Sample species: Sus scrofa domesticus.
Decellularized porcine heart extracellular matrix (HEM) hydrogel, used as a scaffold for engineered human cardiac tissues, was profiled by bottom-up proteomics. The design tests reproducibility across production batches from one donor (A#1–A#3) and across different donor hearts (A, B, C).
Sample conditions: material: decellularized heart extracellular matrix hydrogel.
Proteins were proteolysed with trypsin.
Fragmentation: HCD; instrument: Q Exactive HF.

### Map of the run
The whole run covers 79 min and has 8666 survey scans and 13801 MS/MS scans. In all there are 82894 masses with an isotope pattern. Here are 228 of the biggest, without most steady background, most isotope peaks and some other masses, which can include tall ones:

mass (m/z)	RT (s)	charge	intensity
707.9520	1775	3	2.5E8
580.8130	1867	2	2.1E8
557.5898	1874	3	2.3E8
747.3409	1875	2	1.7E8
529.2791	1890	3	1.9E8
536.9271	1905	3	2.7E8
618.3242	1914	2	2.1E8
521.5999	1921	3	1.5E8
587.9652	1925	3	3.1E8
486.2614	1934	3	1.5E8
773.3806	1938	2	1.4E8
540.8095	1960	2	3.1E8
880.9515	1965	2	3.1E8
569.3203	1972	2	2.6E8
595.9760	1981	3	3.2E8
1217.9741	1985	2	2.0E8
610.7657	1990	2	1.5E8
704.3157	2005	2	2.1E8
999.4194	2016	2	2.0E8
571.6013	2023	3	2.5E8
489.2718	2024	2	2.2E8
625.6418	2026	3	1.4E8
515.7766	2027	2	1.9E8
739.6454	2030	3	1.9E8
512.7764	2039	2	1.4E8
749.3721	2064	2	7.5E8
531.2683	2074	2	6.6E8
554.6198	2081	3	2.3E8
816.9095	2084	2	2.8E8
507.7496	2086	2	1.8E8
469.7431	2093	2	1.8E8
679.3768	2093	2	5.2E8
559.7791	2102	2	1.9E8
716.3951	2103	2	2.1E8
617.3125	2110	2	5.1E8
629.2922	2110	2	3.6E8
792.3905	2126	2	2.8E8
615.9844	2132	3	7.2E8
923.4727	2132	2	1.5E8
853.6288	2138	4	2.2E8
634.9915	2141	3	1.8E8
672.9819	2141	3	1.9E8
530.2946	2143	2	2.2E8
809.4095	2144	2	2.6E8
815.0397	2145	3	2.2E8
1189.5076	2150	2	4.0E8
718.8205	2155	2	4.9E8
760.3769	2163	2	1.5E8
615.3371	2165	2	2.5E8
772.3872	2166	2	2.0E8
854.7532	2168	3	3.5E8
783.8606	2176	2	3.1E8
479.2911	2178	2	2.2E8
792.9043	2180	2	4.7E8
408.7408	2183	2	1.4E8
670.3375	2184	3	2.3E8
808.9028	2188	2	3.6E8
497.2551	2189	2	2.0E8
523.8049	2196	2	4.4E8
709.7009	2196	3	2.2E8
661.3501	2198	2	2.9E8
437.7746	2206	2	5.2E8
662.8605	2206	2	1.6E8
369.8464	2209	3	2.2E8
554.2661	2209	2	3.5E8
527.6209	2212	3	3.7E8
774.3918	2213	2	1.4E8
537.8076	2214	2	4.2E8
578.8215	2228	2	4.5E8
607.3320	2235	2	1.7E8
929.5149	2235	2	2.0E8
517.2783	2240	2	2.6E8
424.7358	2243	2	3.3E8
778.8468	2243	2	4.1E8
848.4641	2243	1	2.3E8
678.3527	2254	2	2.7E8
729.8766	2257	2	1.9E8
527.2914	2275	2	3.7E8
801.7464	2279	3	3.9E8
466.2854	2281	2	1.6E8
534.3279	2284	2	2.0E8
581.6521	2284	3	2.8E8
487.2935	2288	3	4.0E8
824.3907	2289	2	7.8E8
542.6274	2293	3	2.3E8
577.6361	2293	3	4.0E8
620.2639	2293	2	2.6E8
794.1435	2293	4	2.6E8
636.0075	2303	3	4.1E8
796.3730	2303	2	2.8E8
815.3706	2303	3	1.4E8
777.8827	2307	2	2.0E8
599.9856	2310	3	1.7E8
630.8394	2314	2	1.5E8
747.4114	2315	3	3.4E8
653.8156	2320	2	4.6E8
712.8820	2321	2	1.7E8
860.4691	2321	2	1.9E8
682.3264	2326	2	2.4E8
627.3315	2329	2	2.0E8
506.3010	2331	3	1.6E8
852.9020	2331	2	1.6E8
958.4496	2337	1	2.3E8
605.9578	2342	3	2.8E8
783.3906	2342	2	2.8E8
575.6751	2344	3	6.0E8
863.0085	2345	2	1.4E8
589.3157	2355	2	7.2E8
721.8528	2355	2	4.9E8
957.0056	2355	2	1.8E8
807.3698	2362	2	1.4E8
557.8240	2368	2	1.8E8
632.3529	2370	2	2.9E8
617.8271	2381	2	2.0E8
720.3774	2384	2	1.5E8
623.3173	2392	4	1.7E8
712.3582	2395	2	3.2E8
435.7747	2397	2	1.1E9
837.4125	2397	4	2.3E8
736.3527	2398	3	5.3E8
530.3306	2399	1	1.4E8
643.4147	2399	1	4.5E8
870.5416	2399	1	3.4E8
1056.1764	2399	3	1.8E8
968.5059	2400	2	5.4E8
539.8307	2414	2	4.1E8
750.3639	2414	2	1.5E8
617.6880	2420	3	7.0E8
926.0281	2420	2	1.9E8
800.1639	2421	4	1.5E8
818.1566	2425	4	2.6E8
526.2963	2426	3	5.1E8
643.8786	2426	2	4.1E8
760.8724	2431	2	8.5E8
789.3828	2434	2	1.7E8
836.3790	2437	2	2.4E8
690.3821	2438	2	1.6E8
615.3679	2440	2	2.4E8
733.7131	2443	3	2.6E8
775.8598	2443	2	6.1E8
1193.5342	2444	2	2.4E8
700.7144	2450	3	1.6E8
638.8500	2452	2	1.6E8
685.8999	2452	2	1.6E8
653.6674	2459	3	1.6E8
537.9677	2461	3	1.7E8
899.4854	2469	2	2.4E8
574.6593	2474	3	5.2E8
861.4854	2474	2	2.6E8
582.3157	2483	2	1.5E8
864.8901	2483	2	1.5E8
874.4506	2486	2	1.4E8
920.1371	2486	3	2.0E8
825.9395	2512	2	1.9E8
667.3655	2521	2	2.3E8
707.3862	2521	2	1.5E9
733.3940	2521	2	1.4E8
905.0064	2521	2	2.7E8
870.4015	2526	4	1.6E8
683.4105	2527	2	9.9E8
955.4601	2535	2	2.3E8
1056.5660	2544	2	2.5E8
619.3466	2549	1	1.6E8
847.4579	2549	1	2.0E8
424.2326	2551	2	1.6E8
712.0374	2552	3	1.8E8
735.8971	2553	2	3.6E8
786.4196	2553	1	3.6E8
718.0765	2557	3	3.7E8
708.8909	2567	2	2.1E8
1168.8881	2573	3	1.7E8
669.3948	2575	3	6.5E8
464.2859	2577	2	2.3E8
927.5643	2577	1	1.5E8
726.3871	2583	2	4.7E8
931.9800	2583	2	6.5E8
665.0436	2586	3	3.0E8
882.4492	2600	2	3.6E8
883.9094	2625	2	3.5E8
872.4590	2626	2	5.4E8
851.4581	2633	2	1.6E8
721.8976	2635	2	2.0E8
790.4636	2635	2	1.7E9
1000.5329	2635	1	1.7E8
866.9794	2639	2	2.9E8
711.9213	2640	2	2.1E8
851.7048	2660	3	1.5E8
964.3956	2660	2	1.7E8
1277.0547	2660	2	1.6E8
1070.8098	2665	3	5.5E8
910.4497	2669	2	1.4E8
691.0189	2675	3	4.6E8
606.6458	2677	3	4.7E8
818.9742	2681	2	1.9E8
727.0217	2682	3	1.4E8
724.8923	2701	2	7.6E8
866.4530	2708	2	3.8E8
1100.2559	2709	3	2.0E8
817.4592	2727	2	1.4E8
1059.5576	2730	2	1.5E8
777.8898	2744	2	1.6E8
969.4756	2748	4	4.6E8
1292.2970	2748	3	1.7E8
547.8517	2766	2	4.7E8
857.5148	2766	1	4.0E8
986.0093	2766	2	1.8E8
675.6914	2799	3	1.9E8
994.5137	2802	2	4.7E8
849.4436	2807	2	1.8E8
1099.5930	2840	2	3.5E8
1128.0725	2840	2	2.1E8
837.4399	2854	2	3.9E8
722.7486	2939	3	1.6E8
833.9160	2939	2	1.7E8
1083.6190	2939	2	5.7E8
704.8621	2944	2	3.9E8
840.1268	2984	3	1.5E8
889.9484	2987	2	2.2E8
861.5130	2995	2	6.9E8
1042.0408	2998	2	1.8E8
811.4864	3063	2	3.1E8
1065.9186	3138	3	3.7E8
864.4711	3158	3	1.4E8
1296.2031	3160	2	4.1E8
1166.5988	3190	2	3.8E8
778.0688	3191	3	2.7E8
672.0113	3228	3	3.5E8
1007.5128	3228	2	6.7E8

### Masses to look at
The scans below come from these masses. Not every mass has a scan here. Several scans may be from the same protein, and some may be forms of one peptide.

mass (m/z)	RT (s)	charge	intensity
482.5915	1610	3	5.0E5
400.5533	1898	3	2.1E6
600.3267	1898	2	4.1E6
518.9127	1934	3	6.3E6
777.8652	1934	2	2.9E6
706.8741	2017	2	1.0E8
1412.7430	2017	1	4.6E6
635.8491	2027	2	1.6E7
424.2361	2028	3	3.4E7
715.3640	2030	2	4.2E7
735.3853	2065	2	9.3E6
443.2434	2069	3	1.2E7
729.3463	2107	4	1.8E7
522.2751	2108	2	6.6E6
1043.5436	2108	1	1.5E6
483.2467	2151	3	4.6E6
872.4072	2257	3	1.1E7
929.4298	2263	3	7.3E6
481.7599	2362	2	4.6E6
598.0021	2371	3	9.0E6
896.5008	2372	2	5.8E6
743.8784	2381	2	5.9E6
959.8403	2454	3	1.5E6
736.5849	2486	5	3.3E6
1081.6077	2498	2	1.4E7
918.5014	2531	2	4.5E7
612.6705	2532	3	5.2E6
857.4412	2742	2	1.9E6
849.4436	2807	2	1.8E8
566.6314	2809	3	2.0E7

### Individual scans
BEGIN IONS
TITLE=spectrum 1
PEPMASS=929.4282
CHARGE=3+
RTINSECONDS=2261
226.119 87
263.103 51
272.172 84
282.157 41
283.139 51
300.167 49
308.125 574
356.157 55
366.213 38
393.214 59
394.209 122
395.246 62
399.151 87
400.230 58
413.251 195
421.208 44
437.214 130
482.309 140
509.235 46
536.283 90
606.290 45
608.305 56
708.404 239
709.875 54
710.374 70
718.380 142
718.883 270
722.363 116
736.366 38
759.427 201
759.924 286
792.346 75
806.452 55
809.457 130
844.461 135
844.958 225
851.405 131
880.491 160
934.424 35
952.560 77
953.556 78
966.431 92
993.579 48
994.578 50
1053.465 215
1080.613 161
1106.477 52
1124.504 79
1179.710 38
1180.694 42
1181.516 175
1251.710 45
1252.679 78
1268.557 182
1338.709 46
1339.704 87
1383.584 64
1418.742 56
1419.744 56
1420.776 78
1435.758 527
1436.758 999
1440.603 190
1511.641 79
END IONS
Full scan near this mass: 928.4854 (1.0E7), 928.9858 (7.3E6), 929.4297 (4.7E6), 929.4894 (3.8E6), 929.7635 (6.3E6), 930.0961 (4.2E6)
Leading candidate: GNKIPAGPAPDADAAGDSGASDEWVFDR
Conf.: 99%
Source protein: Myosin-binding protein C, cardiac-type (A0A8D0VYE9)
Matched peaks: 1053.465 -> y8; 413.251 -> b4; 1440.603 -> y13; 1268.557 -> y11; 1181.516 -> y10; 851.405 -> y6; 437.214 -> y3; 394.209 -> int(PAGPA); 722.363 -> y5; 966.431 -> y7; 536.283 -> y4; 399.151 -> int(PDAD); 226.119 -> int(PAG); 272.172 -> a3; 1511.641 -> y14; 1124.504 -> y9; 1383.584 -> y12; 806.452 -> b9; 283.139 -> b3-NH3; 300.167 -> b3; 282.157 -> b3-H2O
Further peaks fit a co-eluting peptide: SGYIPSGNSLATPEPIPR [z=2] - 308.125 -> b3; 421.208 -> b4; 482.309 -> y4; 708.404 -> y6; 809.457 -> y7; 880.491 -> y8; 993.579 -> y9; 1080.613 -> y10; 1338.709 -> y13; 1435.758 -> y14

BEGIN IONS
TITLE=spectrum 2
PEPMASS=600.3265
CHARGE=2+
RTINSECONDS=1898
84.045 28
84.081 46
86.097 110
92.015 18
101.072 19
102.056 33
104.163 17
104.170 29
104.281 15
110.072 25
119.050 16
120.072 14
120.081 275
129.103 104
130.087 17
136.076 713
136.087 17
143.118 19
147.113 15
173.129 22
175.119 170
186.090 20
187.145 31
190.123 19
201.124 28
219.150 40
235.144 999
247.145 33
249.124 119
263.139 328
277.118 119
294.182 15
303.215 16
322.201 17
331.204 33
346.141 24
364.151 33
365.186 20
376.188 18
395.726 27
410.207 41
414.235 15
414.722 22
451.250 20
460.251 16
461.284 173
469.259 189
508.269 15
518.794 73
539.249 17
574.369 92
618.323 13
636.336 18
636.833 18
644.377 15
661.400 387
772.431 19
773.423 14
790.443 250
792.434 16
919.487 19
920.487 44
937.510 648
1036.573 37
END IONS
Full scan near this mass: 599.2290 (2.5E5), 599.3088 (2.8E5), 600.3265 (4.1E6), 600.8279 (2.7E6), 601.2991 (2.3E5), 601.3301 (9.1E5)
Leading candidate: YVFESIGTKR
Conf.: 99%
Source protein: a variant or close relative of Myosin-binding protein C, cardiac-type (A0A8D0VYE9)
Matched peaks: 235.144 -> a2; 136.076 -> imm(Y); 937.510 -> y8; 661.400 -> y6; 263.139 -> b2; 120.081 -> imm(F); 790.443 -> y7; 469.259 -> y8++; 461.284 -> y4; 175.119 -> y1; 249.124 -> int(FE-CO); 277.118 -> int(FE); 86.097 -> imm(L/I); 574.369 -> y5; 518.794 -> y9++; 84.081 -> imm(K-NH3); 920.487 -> y8-NH3; 410.207 -> b3; 219.150 -> int(VF-CO); 1036.573 -> y9; 364.151 -> int(FES); 102.056 -> imm(E); 331.204 -> y6++; 247.145 -> int(VF); 201.124 -> int(SI); 84.045 -> imm(E-H2O); 395.726 -> y7++; 346.141 -> int(FES-H2O); 173.129 -> int(SI-CO); 772.431 -> y7-H2O; 376.188 -> int(VFE); 322.201 -> y6-H2O++; 539.249 -> b4; 303.215 -> y2; 460.251 -> y8-H2O++; 644.377 -> y6-NH3; 773.423 -> y7-NH3

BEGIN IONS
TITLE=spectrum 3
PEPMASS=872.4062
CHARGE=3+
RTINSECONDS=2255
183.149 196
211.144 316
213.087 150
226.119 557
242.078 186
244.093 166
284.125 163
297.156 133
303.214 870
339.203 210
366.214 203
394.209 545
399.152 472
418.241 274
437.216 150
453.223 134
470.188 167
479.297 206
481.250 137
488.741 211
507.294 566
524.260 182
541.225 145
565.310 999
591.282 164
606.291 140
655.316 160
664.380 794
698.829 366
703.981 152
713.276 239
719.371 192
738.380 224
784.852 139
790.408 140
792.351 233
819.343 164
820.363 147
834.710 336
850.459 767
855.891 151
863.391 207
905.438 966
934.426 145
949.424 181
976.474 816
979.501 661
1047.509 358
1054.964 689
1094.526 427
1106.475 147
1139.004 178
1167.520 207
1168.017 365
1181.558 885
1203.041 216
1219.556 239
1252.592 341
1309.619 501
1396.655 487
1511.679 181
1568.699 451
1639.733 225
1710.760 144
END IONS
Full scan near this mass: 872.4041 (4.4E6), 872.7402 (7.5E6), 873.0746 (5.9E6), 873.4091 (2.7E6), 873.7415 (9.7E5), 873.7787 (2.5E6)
Leading candidate: IPAGPAPDADAAGDSGASDEWVFDRK
Conf.: 65%
Runners-up: PIAGPAPDADAAGDSGASDEWVFDRK, 30%
Two adjacent residues could be the other way round.
Source protein: Myosin-binding protein C, cardiac-type (A0A8D0VYE9), if the peptide is right
Matched peaks (top candidate): 565.310 -> y4; 905.438 -> b10; 1181.558 -> y9; 303.214 -> y2; 976.474 -> b11; 664.380 -> y5; 850.459 -> y6; 1054.964 -> y20++; 979.501 -> y7; 507.294 -> b6; 226.119 -> int(PAG); 394.209 -> int(PAGPA); 1309.619 -> y11; 1396.655 -> y12; 399.152 -> int(PDAD); 1568.699 -> y14; 1094.526 -> y8; 698.829 -> y12++; 1168.017 -> y23++ M+1; 1047.509 -> b12; 1252.592 -> y10; 834.710 -> y25+++; 211.144 -> b2; 418.241 -> y3; 1219.556 -> b14; 1639.733 -> y15; 1203.041 -> y24++; 339.203 -> b4; 1167.520 -> y23++; 479.297 -> a6; 183.149 -> a2; 719.371 -> b8; 1511.679 -> y13; 1139.004 -> y22++; 470.188 -> int(PDADA); 244.093 -> int(AGD); 591.282 -> y9++; 284.125 -> int(APD); 655.316 -> y11++; 855.891 -> y16++; 213.087 -> int(PD); 820.363 -> y15++; 541.225 -> int(PDADAA); 1710.760 -> y16; 790.408 -> b9; 784.852 -> y14++; 481.250 -> y7-H2O++; 297.156 -> int(AGPA)

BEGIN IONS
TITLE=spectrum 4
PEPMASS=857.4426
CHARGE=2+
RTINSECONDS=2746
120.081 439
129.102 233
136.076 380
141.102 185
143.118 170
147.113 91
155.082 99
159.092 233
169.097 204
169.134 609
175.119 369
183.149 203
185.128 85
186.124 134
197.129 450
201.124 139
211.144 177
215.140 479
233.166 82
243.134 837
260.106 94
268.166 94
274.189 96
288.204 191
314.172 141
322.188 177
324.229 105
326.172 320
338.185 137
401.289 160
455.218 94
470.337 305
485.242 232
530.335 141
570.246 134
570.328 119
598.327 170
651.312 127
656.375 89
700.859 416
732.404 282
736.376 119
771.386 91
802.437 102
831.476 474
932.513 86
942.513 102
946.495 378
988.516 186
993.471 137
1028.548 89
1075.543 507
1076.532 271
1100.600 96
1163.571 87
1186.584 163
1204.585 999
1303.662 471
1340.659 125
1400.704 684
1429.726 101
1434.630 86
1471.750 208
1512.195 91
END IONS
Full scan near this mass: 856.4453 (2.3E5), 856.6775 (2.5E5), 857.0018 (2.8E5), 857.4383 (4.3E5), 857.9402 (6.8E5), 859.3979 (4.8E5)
Leading candidate: LEAPVEEDVW[Oxidation]EILR
Conf.: 90%
Source protein: Myosin-binding protein C, cardiac-type (A0A8D0VYE9)
Matched peaks: 1204.585 -> y9; 243.134 -> b2; 1400.704 -> y11; 169.134 -> int(PV-CO); 1075.543 -> y8; 215.140 -> a2; 831.476 -> y6; 1303.662 -> y10; 197.129 -> int(PV); 700.859 -> y11++; 946.495 -> y7; 175.119 -> y1; 326.172 -> int(PVE); 732.404 -> y5; 159.092 -> imm(W); 1471.750 -> y12; 169.097 -> int(AP); 288.204 -> y2; 141.102 -> int(AP-CO); 1186.584 -> y9-H2O; 401.289 -> y3; 530.335 -> y4; 314.172 -> b3; 570.246 -> int(PVEED); 736.376 -> y12++; 455.218 -> int(PVEE); 268.166 -> int(APV)

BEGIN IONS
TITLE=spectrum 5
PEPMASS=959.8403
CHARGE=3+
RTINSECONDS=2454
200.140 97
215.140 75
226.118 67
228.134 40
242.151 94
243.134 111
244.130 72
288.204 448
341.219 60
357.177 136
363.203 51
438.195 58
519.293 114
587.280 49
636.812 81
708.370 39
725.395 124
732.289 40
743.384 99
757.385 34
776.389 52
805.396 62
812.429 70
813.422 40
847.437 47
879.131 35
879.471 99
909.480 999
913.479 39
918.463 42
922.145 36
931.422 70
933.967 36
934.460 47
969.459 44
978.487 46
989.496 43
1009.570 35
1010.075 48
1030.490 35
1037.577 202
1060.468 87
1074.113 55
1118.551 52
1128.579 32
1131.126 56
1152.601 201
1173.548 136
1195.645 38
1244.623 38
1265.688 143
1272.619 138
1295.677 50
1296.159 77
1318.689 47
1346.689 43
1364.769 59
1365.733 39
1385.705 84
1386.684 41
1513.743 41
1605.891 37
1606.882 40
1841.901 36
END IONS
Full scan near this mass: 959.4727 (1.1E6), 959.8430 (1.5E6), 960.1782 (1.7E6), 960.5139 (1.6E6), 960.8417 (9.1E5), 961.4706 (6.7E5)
Leading candidate: IENMEDKAELVLQVIDKPSPPQDIR
Conf.: 99%
Source protein: Myosin-binding protein C, cardiac-type (A0A8D0VYE9)
Matched peaks: 909.480 -> y8; 288.204 -> y2; 1037.577 -> y9; 1152.601 -> y10; 1265.688 -> y11; 1272.619 -> b11; 1173.548 -> b10; 357.177 -> b3; 725.395 -> y6; 519.293 -> y9++; 243.134 -> b2; 879.471 -> y23+++ M+1; 200.140 -> int(KA); 242.151 -> int(LQ); 1060.468 -> b9; 1385.705 -> b12; 636.812 -> b11++; 215.140 -> a2; 244.130 -> int(DK); 812.429 -> y7; 931.422 -> b8; 226.118 -> int(PQ); 341.219 -> int(VLQ); 1364.769 -> y12; 1131.126 -> y20++; 363.203 -> y6++; 587.280 -> b10++; 1010.075 -> y18++ M+1; 228.134 -> int(QV); 1606.882 -> y14 M+1; 732.289 -> b6; 708.370 -> y6-NH3; 1195.645 -> y21++; 1244.623 -> a11; 1605.891 -> y14; 922.145 -> y24+++; 1009.570 -> y18++; 879.131 -> y23+++; 757.385 -> b13++

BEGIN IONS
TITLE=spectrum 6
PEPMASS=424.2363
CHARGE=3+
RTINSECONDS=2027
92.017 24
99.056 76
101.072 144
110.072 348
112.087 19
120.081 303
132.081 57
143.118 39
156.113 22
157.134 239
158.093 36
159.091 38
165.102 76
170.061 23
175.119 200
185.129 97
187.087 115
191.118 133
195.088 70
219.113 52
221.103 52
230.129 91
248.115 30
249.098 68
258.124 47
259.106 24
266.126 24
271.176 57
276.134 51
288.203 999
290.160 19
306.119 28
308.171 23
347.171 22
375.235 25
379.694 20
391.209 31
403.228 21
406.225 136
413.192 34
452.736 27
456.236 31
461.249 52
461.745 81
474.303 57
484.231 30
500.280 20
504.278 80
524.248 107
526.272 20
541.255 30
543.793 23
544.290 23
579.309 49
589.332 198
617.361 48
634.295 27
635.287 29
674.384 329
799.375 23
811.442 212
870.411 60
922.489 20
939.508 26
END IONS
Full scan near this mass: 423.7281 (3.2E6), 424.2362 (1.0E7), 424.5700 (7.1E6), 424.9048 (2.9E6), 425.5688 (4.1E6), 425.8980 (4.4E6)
Leading candidate: IAFQHGITDLR
Conf.: 99%
Source protein: Myosin-binding protein C, cardiac-type (A0A8D0VYE9)
Matched peaks: 288.203 -> y2; 110.072 -> imm(H); 674.384 -> y6; 120.081 -> imm(F); 157.134 -> a2; 811.442 -> y7; 175.119 -> y1; 101.072 -> imm(Q); 406.225 -> y7++; 191.118 -> int(AF-CO); 185.129 -> b2; 461.745 -> y8-NH3++; 504.278 -> y4; 195.088 -> int(HG); 271.176 -> y2-NH3; 461.249 -> y8-H2O++; 219.113 -> int(AF); 276.134 -> int(FQ); 579.309 -> y10++; 617.361 -> y5; 158.093 -> y1-NH3; 413.192 -> int(FQH); 484.231 -> int(AFQH); 939.508 -> y8; 266.126 -> int(QH); 308.171 -> int(HGI); 544.290 -> y9++ M+1; 543.793 -> y9++; 347.171 -> int(AFQ); 403.228 -> y3; 112.087 -> imm(R-NH3)

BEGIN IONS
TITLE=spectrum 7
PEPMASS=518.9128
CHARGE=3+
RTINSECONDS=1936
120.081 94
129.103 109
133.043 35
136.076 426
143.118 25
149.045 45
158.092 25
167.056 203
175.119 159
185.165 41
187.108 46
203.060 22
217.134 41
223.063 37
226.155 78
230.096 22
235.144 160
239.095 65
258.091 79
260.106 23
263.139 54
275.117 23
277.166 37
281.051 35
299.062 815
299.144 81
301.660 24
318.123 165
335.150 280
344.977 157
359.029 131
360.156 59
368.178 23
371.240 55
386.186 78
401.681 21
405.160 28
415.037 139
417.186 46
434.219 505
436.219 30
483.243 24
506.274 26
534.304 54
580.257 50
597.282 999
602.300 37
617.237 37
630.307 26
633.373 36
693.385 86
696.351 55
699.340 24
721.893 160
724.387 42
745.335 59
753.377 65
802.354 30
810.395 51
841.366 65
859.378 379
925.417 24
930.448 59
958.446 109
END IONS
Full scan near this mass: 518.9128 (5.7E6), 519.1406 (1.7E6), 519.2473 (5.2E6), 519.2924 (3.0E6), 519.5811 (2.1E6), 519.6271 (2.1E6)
Leading candidate: KPC[Carbamidomethyl]PFDGGVYVC[Carbamidomethyl]R
Conf.: 99%
Source protein: Myosin-binding protein C, cardiac-type (A0A8D0VYE9)
Matched peaks: 597.282 -> y4; 434.219 -> y3; 136.076 -> imm(Y); 859.378 -> b8; 335.150 -> y2; 318.123 -> y2-NH3; 235.144 -> int(VY-CO); 175.119 -> y1; 958.446 -> b9; 120.081 -> imm(F); 299.144 -> y4++; 258.091 -> int(PC[Carbamidomethyl]); 226.155 -> b2; 386.186 -> b3; 841.366 -> b8-H2O; 753.377 -> y6; 745.335 -> b6; 930.448 -> a9; 360.156 -> int(PFD); 696.351 -> y5; 263.139 -> int(VY); 810.395 -> y7; 580.257 -> y4-NH3; 617.237 -> int(PC[Carbamidomethyl]PFD); 133.043 -> imm(C(cam)); 802.354 -> b7; 405.160 -> int(C[Carbamidomethyl]PF); 630.307 -> b5; 158.092 -> y1-NH3; 925.417 -> y8; 483.243 -> b4; 260.106 -> int(VC[Carbamidomethyl]); 368.178 -> b3-H2O; 230.096 -> int(PC[Carbamidomethyl]-CO); 401.681 -> b7++

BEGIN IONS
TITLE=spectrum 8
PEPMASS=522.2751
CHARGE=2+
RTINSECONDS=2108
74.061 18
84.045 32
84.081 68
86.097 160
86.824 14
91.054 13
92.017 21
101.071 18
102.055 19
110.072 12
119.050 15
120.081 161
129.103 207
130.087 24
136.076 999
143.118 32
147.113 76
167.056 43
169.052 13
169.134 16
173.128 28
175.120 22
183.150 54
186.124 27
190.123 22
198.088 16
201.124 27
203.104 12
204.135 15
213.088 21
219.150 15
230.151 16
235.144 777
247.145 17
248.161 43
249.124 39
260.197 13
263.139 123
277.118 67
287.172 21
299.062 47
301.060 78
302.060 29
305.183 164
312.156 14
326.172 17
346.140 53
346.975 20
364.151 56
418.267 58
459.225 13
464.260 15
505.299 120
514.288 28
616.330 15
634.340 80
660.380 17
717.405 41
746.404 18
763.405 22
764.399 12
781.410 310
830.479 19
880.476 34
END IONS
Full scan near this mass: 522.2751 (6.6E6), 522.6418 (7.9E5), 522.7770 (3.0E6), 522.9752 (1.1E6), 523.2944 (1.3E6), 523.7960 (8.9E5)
Compared with scan 2, the neutral mass is about 156.10 Da lighter. Recurring here: that scan's b2. Shifted by that mass: that scan's y2 to 147.113 (y1 here), y4 to 305.183 (y3 here), y5 to 418.267 (y4 here), y6 to 505.299 (y5 here), y7 to 634.340 (y6 here).
Leading candidate: YVFESIGTK
Conf.: 99%
Source protein: a variant or close relative of Myosin-binding protein C, cardiac-type (A0A8D0VYE9)
Matched peaks: 136.076 -> imm(Y); 235.144 -> a2; 781.410 -> y7; 129.103 -> y1-H2O; 305.183 -> y3; 120.081 -> imm(F); 86.097 -> imm(L/I); 263.139 -> b2; 505.299 -> y5; 634.340 -> y6; 147.113 -> y1; 84.081 -> imm(K-NH3); 277.118 -> int(FE); 418.267 -> y4; 364.151 -> int(FES); 346.140 -> int(FES-H2O); 248.161 -> y2; 249.124 -> int(FE-CO); 880.476 -> y8; 84.045 -> imm(E-H2O); 201.124 -> y4-NH3++; 130.087 -> y1-NH3; 763.405 -> y7-H2O; 287.172 -> y3-H2O; 102.055 -> imm(E); 74.061 -> imm(T); 247.145 -> int(VF); 230.151 -> y2-H2O; 616.330 -> y6-H2O; 219.150 -> int(VF-CO)

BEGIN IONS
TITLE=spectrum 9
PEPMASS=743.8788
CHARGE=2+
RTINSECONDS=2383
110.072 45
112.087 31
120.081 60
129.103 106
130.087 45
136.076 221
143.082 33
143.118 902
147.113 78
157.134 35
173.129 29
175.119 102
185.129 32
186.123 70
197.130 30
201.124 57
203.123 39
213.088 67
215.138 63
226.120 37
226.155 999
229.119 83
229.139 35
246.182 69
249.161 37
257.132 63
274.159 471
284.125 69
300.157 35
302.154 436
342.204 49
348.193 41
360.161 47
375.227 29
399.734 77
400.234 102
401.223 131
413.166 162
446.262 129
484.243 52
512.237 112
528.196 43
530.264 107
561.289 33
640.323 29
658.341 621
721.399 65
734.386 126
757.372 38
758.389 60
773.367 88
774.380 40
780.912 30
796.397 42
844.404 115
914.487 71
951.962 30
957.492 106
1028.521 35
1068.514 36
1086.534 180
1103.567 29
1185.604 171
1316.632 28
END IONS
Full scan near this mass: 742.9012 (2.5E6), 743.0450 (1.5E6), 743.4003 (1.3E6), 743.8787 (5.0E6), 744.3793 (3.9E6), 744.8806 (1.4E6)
Leading candidate: [Carbamidomethyl]-LMVELADPDAEVK
Conf.: 85%
Source protein: Myosin-binding protein C, cardiac-type (A0A8D0VYE9)
Matched peaks: 143.118 -> a1; 658.341 -> y6; 274.159 -> a2; 302.154 -> b2; 1086.534 -> y10; 1185.604 -> y11; 413.166 -> int(PDAE); 401.223 -> b3; 446.262 -> y4; 844.404 -> y8; 512.237 -> int(PDAEV); 530.264 -> b4; 957.492 -> y9; 129.103 -> y1-H2O; 773.367 -> y7; 229.119 -> int(VE); 147.113 -> y1; 284.125 -> int(ADP); 246.182 -> y2; 213.088 -> int(DP); 201.124 -> int(VE-CO); 342.204 -> int(VEL); 360.161 -> int(MVE); 130.087 -> y1-NH3; 1068.514 -> y10-H2O; 300.157 -> int(LAD); 157.134 -> int(LA-CO); 561.289 -> y5; 185.129 -> int(LA); 375.227 -> y3; 1316.632 -> y12

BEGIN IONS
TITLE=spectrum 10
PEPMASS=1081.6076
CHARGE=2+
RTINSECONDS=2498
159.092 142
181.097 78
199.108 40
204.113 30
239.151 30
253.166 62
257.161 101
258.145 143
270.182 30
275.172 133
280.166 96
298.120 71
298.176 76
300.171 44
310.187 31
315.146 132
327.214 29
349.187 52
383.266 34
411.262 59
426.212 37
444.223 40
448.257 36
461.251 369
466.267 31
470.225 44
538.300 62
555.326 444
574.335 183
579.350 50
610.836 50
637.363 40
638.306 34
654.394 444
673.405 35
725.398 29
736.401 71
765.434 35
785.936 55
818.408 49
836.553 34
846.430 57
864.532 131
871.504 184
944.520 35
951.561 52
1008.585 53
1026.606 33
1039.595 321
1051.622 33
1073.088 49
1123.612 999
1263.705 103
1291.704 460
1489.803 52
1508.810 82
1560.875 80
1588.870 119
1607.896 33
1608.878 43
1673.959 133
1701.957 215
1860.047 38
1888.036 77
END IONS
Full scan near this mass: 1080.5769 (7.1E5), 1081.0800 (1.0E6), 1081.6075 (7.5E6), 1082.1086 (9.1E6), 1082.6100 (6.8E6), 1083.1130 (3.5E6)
Leading candidate: [Carbamidomethyl]-LRLDVPISGDPAPTVIWQK
Conf.: 65%
Source protein: Myosin-binding protein C, cardiac-type (A0A8D0VYE9), if the peptide is right
Matched peaks: 1123.612 -> b10; 1291.704 -> b12; 555.326 -> b4; 654.394 -> b5; 461.251 -> y3; 1039.595 -> y9; 1701.957 -> b16; 871.504 -> y7; 574.335 -> y4; 258.145 -> y2-NH3; 159.092 -> imm(W); 275.172 -> y2; 1673.959 -> a16; 315.146 -> int(WQ); 864.532 -> b7; 1588.870 -> b15; 1263.705 -> a12; 257.161 -> y2-H2O; 280.166 -> int(PIS-H2O); 1508.810 -> y14; 1560.875 -> a15; 181.097 -> int(PT-H2O); 1888.036 -> b17; 298.176 -> int(PIS); 736.401 -> b14-H2O++; 538.300 -> b4-NH3; 411.262 -> int(PTVI); 785.936 -> b15-H2O++; 1008.585 -> b9; 951.561 -> b8; 1489.803 -> b14; 579.350 -> int(PAPTVI); 610.836 -> b11++; 1073.088 -> precursor-NH3++; 300.171 -> int(IW); 470.225 -> int(PISGD); 199.108 -> int(PT); 444.223 -> y3-NH3; 637.363 -> b5-NH3; 1860.047 -> a17; 944.520 -> b17++; 673.405 -> y5; 466.267 -> int(PAPTV); 310.187 -> b2-NH3; 725.398 -> int(PTVIWQ); 327.214 -> b2

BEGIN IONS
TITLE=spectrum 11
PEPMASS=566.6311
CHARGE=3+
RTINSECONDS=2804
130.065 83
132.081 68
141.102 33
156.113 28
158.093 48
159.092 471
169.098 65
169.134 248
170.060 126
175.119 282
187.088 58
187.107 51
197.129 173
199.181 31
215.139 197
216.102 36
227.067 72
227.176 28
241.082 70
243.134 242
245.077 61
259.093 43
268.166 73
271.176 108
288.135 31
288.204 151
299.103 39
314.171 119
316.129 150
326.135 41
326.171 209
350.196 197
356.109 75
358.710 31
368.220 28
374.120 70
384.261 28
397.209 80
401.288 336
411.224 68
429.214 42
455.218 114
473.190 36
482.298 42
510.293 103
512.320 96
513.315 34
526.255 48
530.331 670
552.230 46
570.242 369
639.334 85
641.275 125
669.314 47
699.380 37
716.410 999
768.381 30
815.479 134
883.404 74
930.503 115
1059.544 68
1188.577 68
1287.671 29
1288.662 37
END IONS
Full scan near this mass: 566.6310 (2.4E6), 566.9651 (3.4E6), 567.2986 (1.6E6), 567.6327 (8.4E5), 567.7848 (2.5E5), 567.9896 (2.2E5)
Against scan 4, this peptide measures about 16.00 Da lighter. Shared peaks include that scan's b2, b3, y1, y2, y3 and y4. Shifted by that mass: scan 4's y5 to 716.410, y6 to 815.479, y7 to 930.503, y8 to 1059.544, y10 to 1287.671.
Leading candidate: LEAPVEEDVWEILR
Conf.: 99%
Source protein: Myosin-binding protein C, cardiac-type (A0A8D0VYE9)
Matched peaks: 716.410 -> y5; 530.331 -> y4; 159.092 -> imm(W); 570.242 -> int(PVEED); 401.288 -> y3; 175.119 -> y1; 169.134 -> int(PV-CO); 243.134 -> b2; 326.171 -> int(PVE); 215.139 -> a2; 350.196 -> y5-NH3++; 197.129 -> int(PV); 288.204 -> y2; 316.129 -> int(WE); 815.479 -> y6; 314.171 -> b3; 930.503 -> y7; 455.218 -> int(PVEE); 271.176 -> y2-NH3; 510.293 -> b5; 512.320 -> y4-H2O; 639.334 -> b6; 397.209 -> int(EAPV); 356.109 -> int(EED-H2O); 883.404 -> b8; 268.166 -> int(APV); 227.067 -> int(ED-H2O); 241.082 -> int(EE-H2O); 374.120 -> int(EED); 1059.544 -> y8; 411.224 -> b4; 169.098 -> int(AP); 245.077 -> int(ED); 158.093 -> y1-NH3; 669.314 -> int(PVEEDV); 259.093 -> int(EE); 482.298 -> a5; 429.214 -> int(WEI); 699.380 -> y5-NH3; 473.190 -> int(VEED); 141.102 -> int(AP-CO); 199.181 -> int(IL-CO); 288.135 -> int(WE-CO); 358.710 -> y5++; 768.381 -> b7; 1287.671 -> y10; 384.261 -> y3-NH3; 227.176 -> int(IL)

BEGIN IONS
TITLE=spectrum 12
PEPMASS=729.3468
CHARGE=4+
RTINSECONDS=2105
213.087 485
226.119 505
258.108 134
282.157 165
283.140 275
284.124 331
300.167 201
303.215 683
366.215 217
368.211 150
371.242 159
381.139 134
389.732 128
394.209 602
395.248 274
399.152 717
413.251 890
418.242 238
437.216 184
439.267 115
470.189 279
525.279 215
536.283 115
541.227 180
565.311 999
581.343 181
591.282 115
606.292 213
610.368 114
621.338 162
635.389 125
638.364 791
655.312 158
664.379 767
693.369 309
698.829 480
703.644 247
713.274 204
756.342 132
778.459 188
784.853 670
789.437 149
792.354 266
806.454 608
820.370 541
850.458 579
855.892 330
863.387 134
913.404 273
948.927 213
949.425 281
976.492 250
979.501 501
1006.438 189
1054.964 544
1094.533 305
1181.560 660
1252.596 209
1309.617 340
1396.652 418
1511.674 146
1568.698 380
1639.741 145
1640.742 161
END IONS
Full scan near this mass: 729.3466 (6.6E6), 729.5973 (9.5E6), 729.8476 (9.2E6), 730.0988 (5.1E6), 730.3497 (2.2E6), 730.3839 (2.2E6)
Compared with scan 1, this peptide measures about 128.10 Da heavier. Recurring here: that scan's b3, b4 and b9. Moved by the same mass: scan 1's y3 to 565.311 (y4 here), y4 to 664.379 (y5 here), y5 to 850.458 (y6 here), y6 to 979.501 (y7 here), y7 to 1094.533 (y8 here).
Leading candidate: GNKIPAGPAPDADAAGDSGASDEWVFDRK
Conf.: 99%
Source protein: Myosin-binding protein C, cardiac-type (A0A8D0VYE9)
Matched peaks: 565.311 -> y4; 413.251 -> b4; 638.364 -> b7; 664.379 -> y5; 399.152 -> int(PDAD); 303.215 -> y2; 784.853 -> y14++; 1181.560 -> y9; 806.454 -> b9; 394.209 -> int(PAGPA); 850.458 -> y6; 1054.964 -> y20++; 820.370 -> y15++; 226.119 -> int(PAG); 979.501 -> y7; 213.087 -> int(PD); 698.829 -> y12++; 1396.652 -> y12; 1568.698 -> y14; 1309.617 -> y11; 284.124 -> int(APD); 855.892 -> y16++; 1094.533 -> y8; 949.425 -> y18++ M+1; 470.189 -> int(PDADA); 283.140 -> b3-NH3; 913.404 -> y17++; 703.644 -> y20+++; 418.242 -> y3; 948.927 -> y18++; 1252.596 -> y10; 300.167 -> b3; 1006.438 -> y19++; 778.459 -> a9; 437.216 -> y11+++; 581.343 -> b6; 541.227 -> int(PDADAA); 282.157 -> b3-H2O; 621.338 -> b7-NH3; 1640.742 -> y15 M+1; 655.312 -> y11++; 368.211 -> b8++; 1511.674 -> y13; 1639.741 -> y15; 258.108 -> int(ADA); 756.342 -> y13++; 536.283 -> b12-H2O++; 591.282 -> y9++; 610.368 -> a7

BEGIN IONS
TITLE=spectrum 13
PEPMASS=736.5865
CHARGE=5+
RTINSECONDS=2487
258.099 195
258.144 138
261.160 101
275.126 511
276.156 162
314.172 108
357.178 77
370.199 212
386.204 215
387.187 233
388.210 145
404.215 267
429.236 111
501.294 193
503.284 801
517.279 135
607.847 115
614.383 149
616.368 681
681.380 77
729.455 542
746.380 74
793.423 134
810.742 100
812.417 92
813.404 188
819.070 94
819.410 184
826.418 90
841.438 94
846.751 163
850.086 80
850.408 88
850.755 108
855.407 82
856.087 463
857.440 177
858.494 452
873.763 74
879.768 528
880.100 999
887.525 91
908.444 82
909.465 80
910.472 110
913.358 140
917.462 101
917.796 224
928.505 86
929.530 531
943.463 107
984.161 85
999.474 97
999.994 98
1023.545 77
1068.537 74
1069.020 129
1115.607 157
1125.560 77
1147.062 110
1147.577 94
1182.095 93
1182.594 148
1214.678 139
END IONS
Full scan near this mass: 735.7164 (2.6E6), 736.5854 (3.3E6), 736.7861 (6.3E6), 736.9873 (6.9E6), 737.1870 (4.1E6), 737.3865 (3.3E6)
Leading candidate: HHLIINEATLEDAGHYALHTSGGQALAELIVQEK
Conf.: 99%
Source protein: Myosin-binding protein C, cardiac-type (A0A8D0VYE9)
Matched peaks: 880.100 -> b25+++ M+1; 503.284 -> y4; 616.368 -> y5; 729.455 -> y6; 929.530 -> y8; 879.768 -> b25+++; 275.126 -> b2; 856.087 -> b24+++; 858.494 -> y7; 404.215 -> y3; 387.187 -> y3-NH3; 917.796 -> y26+++; 386.204 -> y3-H2O; 370.199 -> b3-H2O; 501.294 -> b4; 813.404 -> b23+++; 276.156 -> y2; 614.383 -> b5; 1182.594 -> b22-H2O++ M+1; 388.210 -> b3; 258.144 -> y2-H2O; 429.236 -> b7++; 314.172 -> int(LAE); 943.463 -> b17++; 917.462 -> b26+++; 1182.095 -> b22-H2O++; 826.418 -> b15++; 928.505 -> b8; 984.161 -> b28+++; 357.178 -> int(INE); 1068.537 -> b19++; 746.380 -> b20+++

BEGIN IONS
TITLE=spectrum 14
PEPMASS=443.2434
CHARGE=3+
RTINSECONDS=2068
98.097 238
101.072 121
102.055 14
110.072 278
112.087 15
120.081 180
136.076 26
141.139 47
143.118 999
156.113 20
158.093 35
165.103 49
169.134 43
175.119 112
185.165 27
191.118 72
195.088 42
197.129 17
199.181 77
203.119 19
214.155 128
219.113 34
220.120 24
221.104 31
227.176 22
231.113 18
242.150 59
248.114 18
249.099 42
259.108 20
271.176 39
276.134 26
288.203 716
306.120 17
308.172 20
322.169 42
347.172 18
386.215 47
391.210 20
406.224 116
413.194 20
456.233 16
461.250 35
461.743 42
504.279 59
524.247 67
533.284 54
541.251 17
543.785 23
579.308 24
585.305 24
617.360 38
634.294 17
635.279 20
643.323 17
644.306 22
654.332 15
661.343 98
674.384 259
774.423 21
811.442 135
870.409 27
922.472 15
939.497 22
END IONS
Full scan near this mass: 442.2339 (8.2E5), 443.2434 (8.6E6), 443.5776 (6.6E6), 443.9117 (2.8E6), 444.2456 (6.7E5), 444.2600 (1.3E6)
Relative to scan 6, this peptide measures about 57.02 Da heavier. Shared peaks include scan 6's y4, y5, y6, y7, y7++, y8, y9++ and y10++. Shifted by that mass: that scan's b2 to 242.150.
Leading candidate: [Carbamidomethyl]-IAFQHGITDLR
Conf.: 85%
Source protein: Myosin-binding protein C, cardiac-type (A0A8D0VYE9)
Matched peaks: 143.118 -> a1; 288.203 -> y2; 110.072 -> imm(H); 674.384 -> y6; 120.081 -> imm(F); 811.442 -> y7; 214.155 -> a2; 101.072 -> imm(Q); 406.224 -> y7++; 175.119 -> y1; 191.118 -> int(AF-CO); 242.150 -> b2; 504.279 -> y4; 195.088 -> int(HG); 461.743 -> y8-NH3++; 271.176 -> y2-NH3; 617.360 -> y5; 158.093 -> y1-NH3; 461.250 -> y8-H2O++; 219.113 -> int(AF); 276.134 -> int(FQ); 579.308 -> y10++; 543.785 -> y9++; 939.497 -> y8; 308.172 -> int(HGI); 413.194 -> int(FQH); 347.172 -> b6-H2O++; 654.332 -> b5; 922.472 -> y8-NH3; 112.087 -> imm(R-NH3)

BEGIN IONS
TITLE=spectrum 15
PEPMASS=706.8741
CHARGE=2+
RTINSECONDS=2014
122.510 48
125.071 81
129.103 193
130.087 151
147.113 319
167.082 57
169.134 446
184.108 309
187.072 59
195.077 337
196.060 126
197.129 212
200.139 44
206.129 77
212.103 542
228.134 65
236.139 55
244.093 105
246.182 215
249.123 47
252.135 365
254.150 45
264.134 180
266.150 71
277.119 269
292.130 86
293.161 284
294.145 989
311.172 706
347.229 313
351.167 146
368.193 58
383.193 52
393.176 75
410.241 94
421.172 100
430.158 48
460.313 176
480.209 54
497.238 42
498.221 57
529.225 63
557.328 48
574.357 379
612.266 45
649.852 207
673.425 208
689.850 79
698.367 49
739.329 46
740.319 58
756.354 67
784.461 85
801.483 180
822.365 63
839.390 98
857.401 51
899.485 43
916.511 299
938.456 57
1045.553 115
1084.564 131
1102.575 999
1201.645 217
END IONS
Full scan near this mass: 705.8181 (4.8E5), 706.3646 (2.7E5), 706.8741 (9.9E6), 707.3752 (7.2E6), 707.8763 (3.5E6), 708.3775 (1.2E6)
Leading candidate: NPVGEDQVNLTVK
Conf.: 99%
Source protein: Myosin-binding protein C, cardiac-type (A0A8D0VYE9)
Matched peaks: 1102.575 -> y10; 294.145 -> b3-NH3; 311.172 -> b3; 212.103 -> b2; 169.134 -> int(PV-CO); 574.357 -> y5; 195.077 -> b2-NH3; 147.113 -> y1; 347.229 -> y3; 184.108 -> a2; 916.511 -> y8; 293.161 -> b3-H2O; 1201.645 -> y11; 246.182 -> y2; 197.129 -> int(PV); 673.425 -> y6; 649.852 -> y12++; 129.103 -> y1-H2O; 801.483 -> y7; 460.313 -> y4; 130.087 -> y1-NH3; 351.167 -> b4-NH3; 1084.564 -> y10-H2O; 1045.553 -> y9; 244.093 -> int(DQ); 839.390 -> b8; 784.461 -> y7-NH3; 228.134 -> int(QV); 822.365 -> b8-NH3; 187.072 -> int(GE); 368.193 -> b4; 740.319 -> b7; 498.221 -> int(PVGED); 480.209 -> b5-NH3; 383.193 -> int(PVGE); 698.367 -> precursor-NH3++; 430.158 -> int(GEDQ); 557.328 -> y5-NH3; 254.150 -> int(PVG); 612.266 -> b6; 200.139 -> int(QV-CO); 899.485 -> y8-NH3; 497.238 -> b5

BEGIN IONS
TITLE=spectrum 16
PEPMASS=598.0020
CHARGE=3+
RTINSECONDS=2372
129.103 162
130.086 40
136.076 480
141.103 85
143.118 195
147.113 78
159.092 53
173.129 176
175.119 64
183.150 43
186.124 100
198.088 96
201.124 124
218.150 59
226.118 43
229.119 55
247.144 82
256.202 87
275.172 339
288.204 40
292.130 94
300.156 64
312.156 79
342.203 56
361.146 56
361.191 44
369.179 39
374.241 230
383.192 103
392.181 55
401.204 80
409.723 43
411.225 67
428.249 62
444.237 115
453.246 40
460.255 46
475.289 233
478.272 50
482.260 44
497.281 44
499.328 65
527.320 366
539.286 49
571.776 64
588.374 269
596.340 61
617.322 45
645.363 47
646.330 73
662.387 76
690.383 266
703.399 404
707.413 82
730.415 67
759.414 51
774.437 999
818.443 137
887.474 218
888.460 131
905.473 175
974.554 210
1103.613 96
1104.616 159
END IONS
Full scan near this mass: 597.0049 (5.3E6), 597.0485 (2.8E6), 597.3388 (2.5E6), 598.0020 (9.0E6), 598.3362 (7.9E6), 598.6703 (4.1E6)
Leading candidate: [Carbamidomethyl]-KLEVYQSIADLTVGAK
Conf.: 85%
Source protein: Myosin-binding protein C, cardiac-type (A0A8D0VYE9)
Matched peaks: 774.437 -> y8; 136.076 -> imm(Y); 703.399 -> y7; 527.320 -> b4; 275.172 -> y3; 588.374 -> y6; 690.383 -> b5; 475.289 -> y5; 374.241 -> y4; 974.554 -> y10; 905.473 -> b7; 129.103 -> y1-H2O; 818.443 -> b6; 201.124 -> y2-NH3; 444.237 -> b7-H2O++; 186.124 -> b1; 292.130 -> int(YQ); 141.103 -> b2-H2O++; 401.204 -> int(ADLT); 147.113 -> y1; 662.387 -> a5; 411.225 -> b3-NH3; 499.328 -> a4; 300.156 -> int(IAD); 428.249 -> b3; 218.150 -> y2; 342.203 -> int(LEV); 392.181 -> int(EVY); 229.119 -> int(EV); 759.414 -> b13++; 409.723 -> b6++; 130.086 -> y1-NH3

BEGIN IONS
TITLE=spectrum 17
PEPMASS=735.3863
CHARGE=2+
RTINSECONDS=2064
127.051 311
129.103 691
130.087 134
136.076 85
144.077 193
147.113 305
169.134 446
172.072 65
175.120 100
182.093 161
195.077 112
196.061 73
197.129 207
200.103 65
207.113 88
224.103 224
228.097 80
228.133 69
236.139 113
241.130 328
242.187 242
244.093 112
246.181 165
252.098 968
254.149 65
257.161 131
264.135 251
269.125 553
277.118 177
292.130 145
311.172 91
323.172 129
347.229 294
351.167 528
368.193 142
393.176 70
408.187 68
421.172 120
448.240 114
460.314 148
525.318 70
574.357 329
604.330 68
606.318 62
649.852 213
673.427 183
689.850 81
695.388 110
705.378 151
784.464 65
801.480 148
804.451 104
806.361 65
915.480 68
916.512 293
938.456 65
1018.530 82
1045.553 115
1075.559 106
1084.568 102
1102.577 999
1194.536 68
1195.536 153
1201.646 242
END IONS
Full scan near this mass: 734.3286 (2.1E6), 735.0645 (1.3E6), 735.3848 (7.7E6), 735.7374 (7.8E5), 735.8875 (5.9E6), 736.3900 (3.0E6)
Compared with scan 15, the neutral mass is about 57.02 Da heavier. Shared peaks include scan 15's y5, y6, y7, y8, y9, y10, y11 and y12++. Moved by the same mass: scan 15's b2 to 269.125, b3 to 368.193.
Leading candidate: [Carbamidomethyl]-NPVGEDQVNLTVK
Conf.: 70%
Source protein: Myosin-binding protein C, cardiac-type (A0A8D0VYE9), if the peptide is right
Matched peaks: 1102.577 -> y10; 252.098 -> b2-NH3; 129.103 -> y1-H2O; 269.125 -> b2; 351.167 -> b3-NH3; 169.134 -> int(PV-CO); 574.357 -> y5; 241.130 -> a2; 147.113 -> y1; 347.229 -> y3; 916.512 -> y8; 1201.646 -> y11; 649.852 -> y12++; 197.129 -> int(PV); 144.077 -> a1; 673.427 -> y6; 246.181 -> y2; 460.314 -> y4; 801.480 -> y7; 368.193 -> b3; 130.087 -> y1-NH3; 1045.553 -> y9; 244.093 -> int(DQ); 1084.568 -> y10-H2O; 228.133 -> int(QV); 408.187 -> b4-NH3; 784.464 -> y7-NH3; 254.149 -> int(PVG); 172.072 -> b1

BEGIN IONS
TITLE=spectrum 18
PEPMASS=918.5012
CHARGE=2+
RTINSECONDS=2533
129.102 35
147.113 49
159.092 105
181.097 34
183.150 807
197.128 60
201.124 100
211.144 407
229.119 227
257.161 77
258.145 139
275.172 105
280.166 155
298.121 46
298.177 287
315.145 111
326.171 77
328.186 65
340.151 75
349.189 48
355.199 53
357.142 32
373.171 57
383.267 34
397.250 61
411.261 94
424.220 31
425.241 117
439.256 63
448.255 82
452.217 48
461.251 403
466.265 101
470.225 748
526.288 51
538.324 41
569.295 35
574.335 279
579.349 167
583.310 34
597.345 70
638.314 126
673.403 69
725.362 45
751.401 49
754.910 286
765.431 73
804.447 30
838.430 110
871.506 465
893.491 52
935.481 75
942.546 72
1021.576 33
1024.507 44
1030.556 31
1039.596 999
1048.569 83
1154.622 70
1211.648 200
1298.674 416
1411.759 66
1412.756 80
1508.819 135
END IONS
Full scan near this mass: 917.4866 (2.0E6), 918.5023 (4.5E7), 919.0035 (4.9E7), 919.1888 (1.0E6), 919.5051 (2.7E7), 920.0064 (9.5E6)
Leading candidate: LDVPISGDPAPTVIWQK
Conf.: 99%
Source protein: Myosin-binding protein C, cardiac-type (A0A8D0VYE9)
Matched peaks: 1039.596 -> y9; 183.150 -> int(PI-CO); 470.225 -> int(PISGD); 871.506 -> y7; 1298.674 -> y12; 211.144 -> int(PI); 461.251 -> y3; 298.177 -> int(PIS); 754.910 -> y14++; 574.335 -> y4; 229.119 -> b2; 1211.648 -> y11; 579.349 -> int(PAPTVI); 280.166 -> int(PIS-H2O); 258.145 -> y2-NH3; 1508.819 -> y14; 425.241 -> b4; 315.145 -> int(WQ); 159.092 -> imm(W); 275.172 -> y2; 466.265 -> int(PAPTV); 201.124 -> a2; 411.261 -> int(PTVI); 1412.756 -> y13 M+1; 257.161 -> y2-H2O; 942.546 -> y8; 597.345 -> int(PTVIW); 1154.622 -> y10; 673.403 -> y5; 1411.759 -> y13; 328.186 -> b3; 197.128 -> int(VP); 373.171 -> int(ISGD); 355.199 -> int(PISG); 147.113 -> y1; 538.324 -> b5; 129.102 -> y1-H2O; 1021.576 -> y9-H2O; 357.142 -> int(SGDP); 804.447 -> y15++

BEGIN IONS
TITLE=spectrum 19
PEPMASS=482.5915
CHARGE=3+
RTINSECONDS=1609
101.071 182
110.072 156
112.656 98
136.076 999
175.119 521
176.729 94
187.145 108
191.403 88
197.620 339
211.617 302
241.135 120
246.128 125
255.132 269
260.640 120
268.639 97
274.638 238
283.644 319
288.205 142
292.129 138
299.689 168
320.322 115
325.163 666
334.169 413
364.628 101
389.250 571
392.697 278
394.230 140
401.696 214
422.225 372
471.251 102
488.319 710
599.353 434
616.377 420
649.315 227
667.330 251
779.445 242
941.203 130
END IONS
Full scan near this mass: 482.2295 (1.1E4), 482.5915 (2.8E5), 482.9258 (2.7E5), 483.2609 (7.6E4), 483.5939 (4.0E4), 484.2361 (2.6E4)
Leading candidate: [Carbamidomethyl]-RAHSGTYQVTLR
Conf.: 70%
Runners-up: RAH[Carbamidomethyl]SGTYQVTLR, 5%
Localization is not certain.
Source protein: Myosin-binding protein C, cardiac-type (A0A8D0VYE9), if the peptide is right
Matched peaks (top candidate): 136.076 -> imm(Y); 488.319 -> y4; 325.163 -> b6-H2O++; 389.250 -> y3; 175.119 -> y1; 599.353 -> y5-NH3; 616.377 -> y5; 334.169 -> b6++; 422.225 -> b3; 283.644 -> b5++; 211.617 -> b3++; 255.132 -> b4++; 667.330 -> b6; 779.445 -> y6; 274.638 -> b5-H2O++; 649.315 -> b6-H2O; 101.071 -> imm(Q); 299.689 -> y5-H2O++; 110.072 -> imm(H); 288.205 -> y2; 394.230 -> a3; 292.129 -> int(YQ); 246.128 -> b4-H2O++

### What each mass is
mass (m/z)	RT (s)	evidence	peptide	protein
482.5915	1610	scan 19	[Carbamidomethyl]-RAHSGTYQVTLR (uncertain)	Myosin-binding protein C, cardiac-type (A0A8D0VYE9), if the peptide is right
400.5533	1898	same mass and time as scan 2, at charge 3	YVFESIGTKR	a variant or close relative of Myosin-binding protein C, cardiac-type (A0A8D0VYE9)
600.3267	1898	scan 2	YVFESIGTKR	a variant or close relative of Myosin-binding protein C, cardiac-type (A0A8D0VYE9)
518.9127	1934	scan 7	KPC[Carbamidomethyl]PFDGGVYVC[Carbamidomethyl]R	Myosin-binding protein C, cardiac-type (A0A8D0VYE9)
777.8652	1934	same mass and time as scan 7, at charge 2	KPC[Carbamidomethyl]PFDGGVYVC[Carbamidomethyl]R	Myosin-binding protein C, cardiac-type (A0A8D0VYE9)
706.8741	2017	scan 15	NPVGEDQVNLTVK	Myosin-binding protein C, cardiac-type (A0A8D0VYE9)
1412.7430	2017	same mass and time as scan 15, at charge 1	NPVGEDQVNLTVK	Myosin-binding protein C, cardiac-type (A0A8D0VYE9)
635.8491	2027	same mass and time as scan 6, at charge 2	IAFQHGITDLR	Myosin-binding protein C, cardiac-type (A0A8D0VYE9)
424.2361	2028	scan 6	IAFQHGITDLR	Myosin-binding protein C, cardiac-type (A0A8D0VYE9)
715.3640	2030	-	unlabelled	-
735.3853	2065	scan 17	[Carbamidomethyl]-NPVGEDQVNLTVK (uncertain)	Myosin-binding protein C, cardiac-type (A0A8D0VYE9), if the peptide is right
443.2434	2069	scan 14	[Carbamidomethyl]-IAFQHGITDLR	Myosin-binding protein C, cardiac-type (A0A8D0VYE9)
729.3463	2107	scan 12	GNKIPAGPAPDADAAGDSGASDEWVFDRK	Myosin-binding protein C, cardiac-type (A0A8D0VYE9)
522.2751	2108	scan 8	YVFESIGTK	a variant or close relative of Myosin-binding protein C, cardiac-type (A0A8D0VYE9)
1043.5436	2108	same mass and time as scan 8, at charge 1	YVFESIGTK	a variant or close relative of Myosin-binding protein C, cardiac-type (A0A8D0VYE9)
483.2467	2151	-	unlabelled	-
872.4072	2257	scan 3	IPAGPAPDADAAGDSGASDEWVFDRK (uncertain)	Myosin-binding protein C, cardiac-type (A0A8D0VYE9), if the peptide is right
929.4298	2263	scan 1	GNKIPAGPAPDADAAGDSGASDEWVFDR	Myosin-binding protein C, cardiac-type (A0A8D0VYE9)
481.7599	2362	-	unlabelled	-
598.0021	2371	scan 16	[Carbamidomethyl]-KLEVYQSIADLTVGAK	Myosin-binding protein C, cardiac-type (A0A8D0VYE9)
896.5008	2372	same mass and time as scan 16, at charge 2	[Carbamidomethyl]-KLEVYQSIADLTVGAK	Myosin-binding protein C, cardiac-type (A0A8D0VYE9)
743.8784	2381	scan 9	[Carbamidomethyl]-LMVELADPDAEVK	Myosin-binding protein C, cardiac-type (A0A8D0VYE9)
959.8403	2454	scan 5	IENMEDKAELVLQVIDKPSPPQDIR	Myosin-binding protein C, cardiac-type (A0A8D0VYE9)
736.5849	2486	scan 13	HHLIINEATLEDAGHYALHTSGGQALAELIVQEK	Myosin-binding protein C, cardiac-type (A0A8D0VYE9)
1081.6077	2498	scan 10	[Carbamidomethyl]-LRLDVPISGDPAPTVIWQK (uncertain)	Myosin-binding protein C, cardiac-type (A0A8D0VYE9), if the peptide is right
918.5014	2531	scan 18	LDVPISGDPAPTVIWQK	Myosin-binding protein C, cardiac-type (A0A8D0VYE9)
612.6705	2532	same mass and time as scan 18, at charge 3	LDVPISGDPAPTVIWQK	Myosin-binding protein C, cardiac-type (A0A8D0VYE9)
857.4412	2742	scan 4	LEAPVEEDVW[Oxidation]EILR	Myosin-binding protein C, cardiac-type (A0A8D0VYE9)
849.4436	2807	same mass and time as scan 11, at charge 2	LEAPVEEDVWEILR	Myosin-binding protein C, cardiac-type (A0A8D0VYE9)
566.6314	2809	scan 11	LEAPVEEDVWEILR	Myosin-binding protein C, cardiac-type (A0A8D0VYE9)

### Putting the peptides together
- Scans 1, 2, 4, 5, 6, 7, 8, 9, 11, 12, 13, 14, 15, 16 and 18: 13 peptides of Myosin-binding protein C, cardiac-type (A0A8D0VYE9) or of its close relatives. Scans 3, 10, 17 and 19 may belong here too.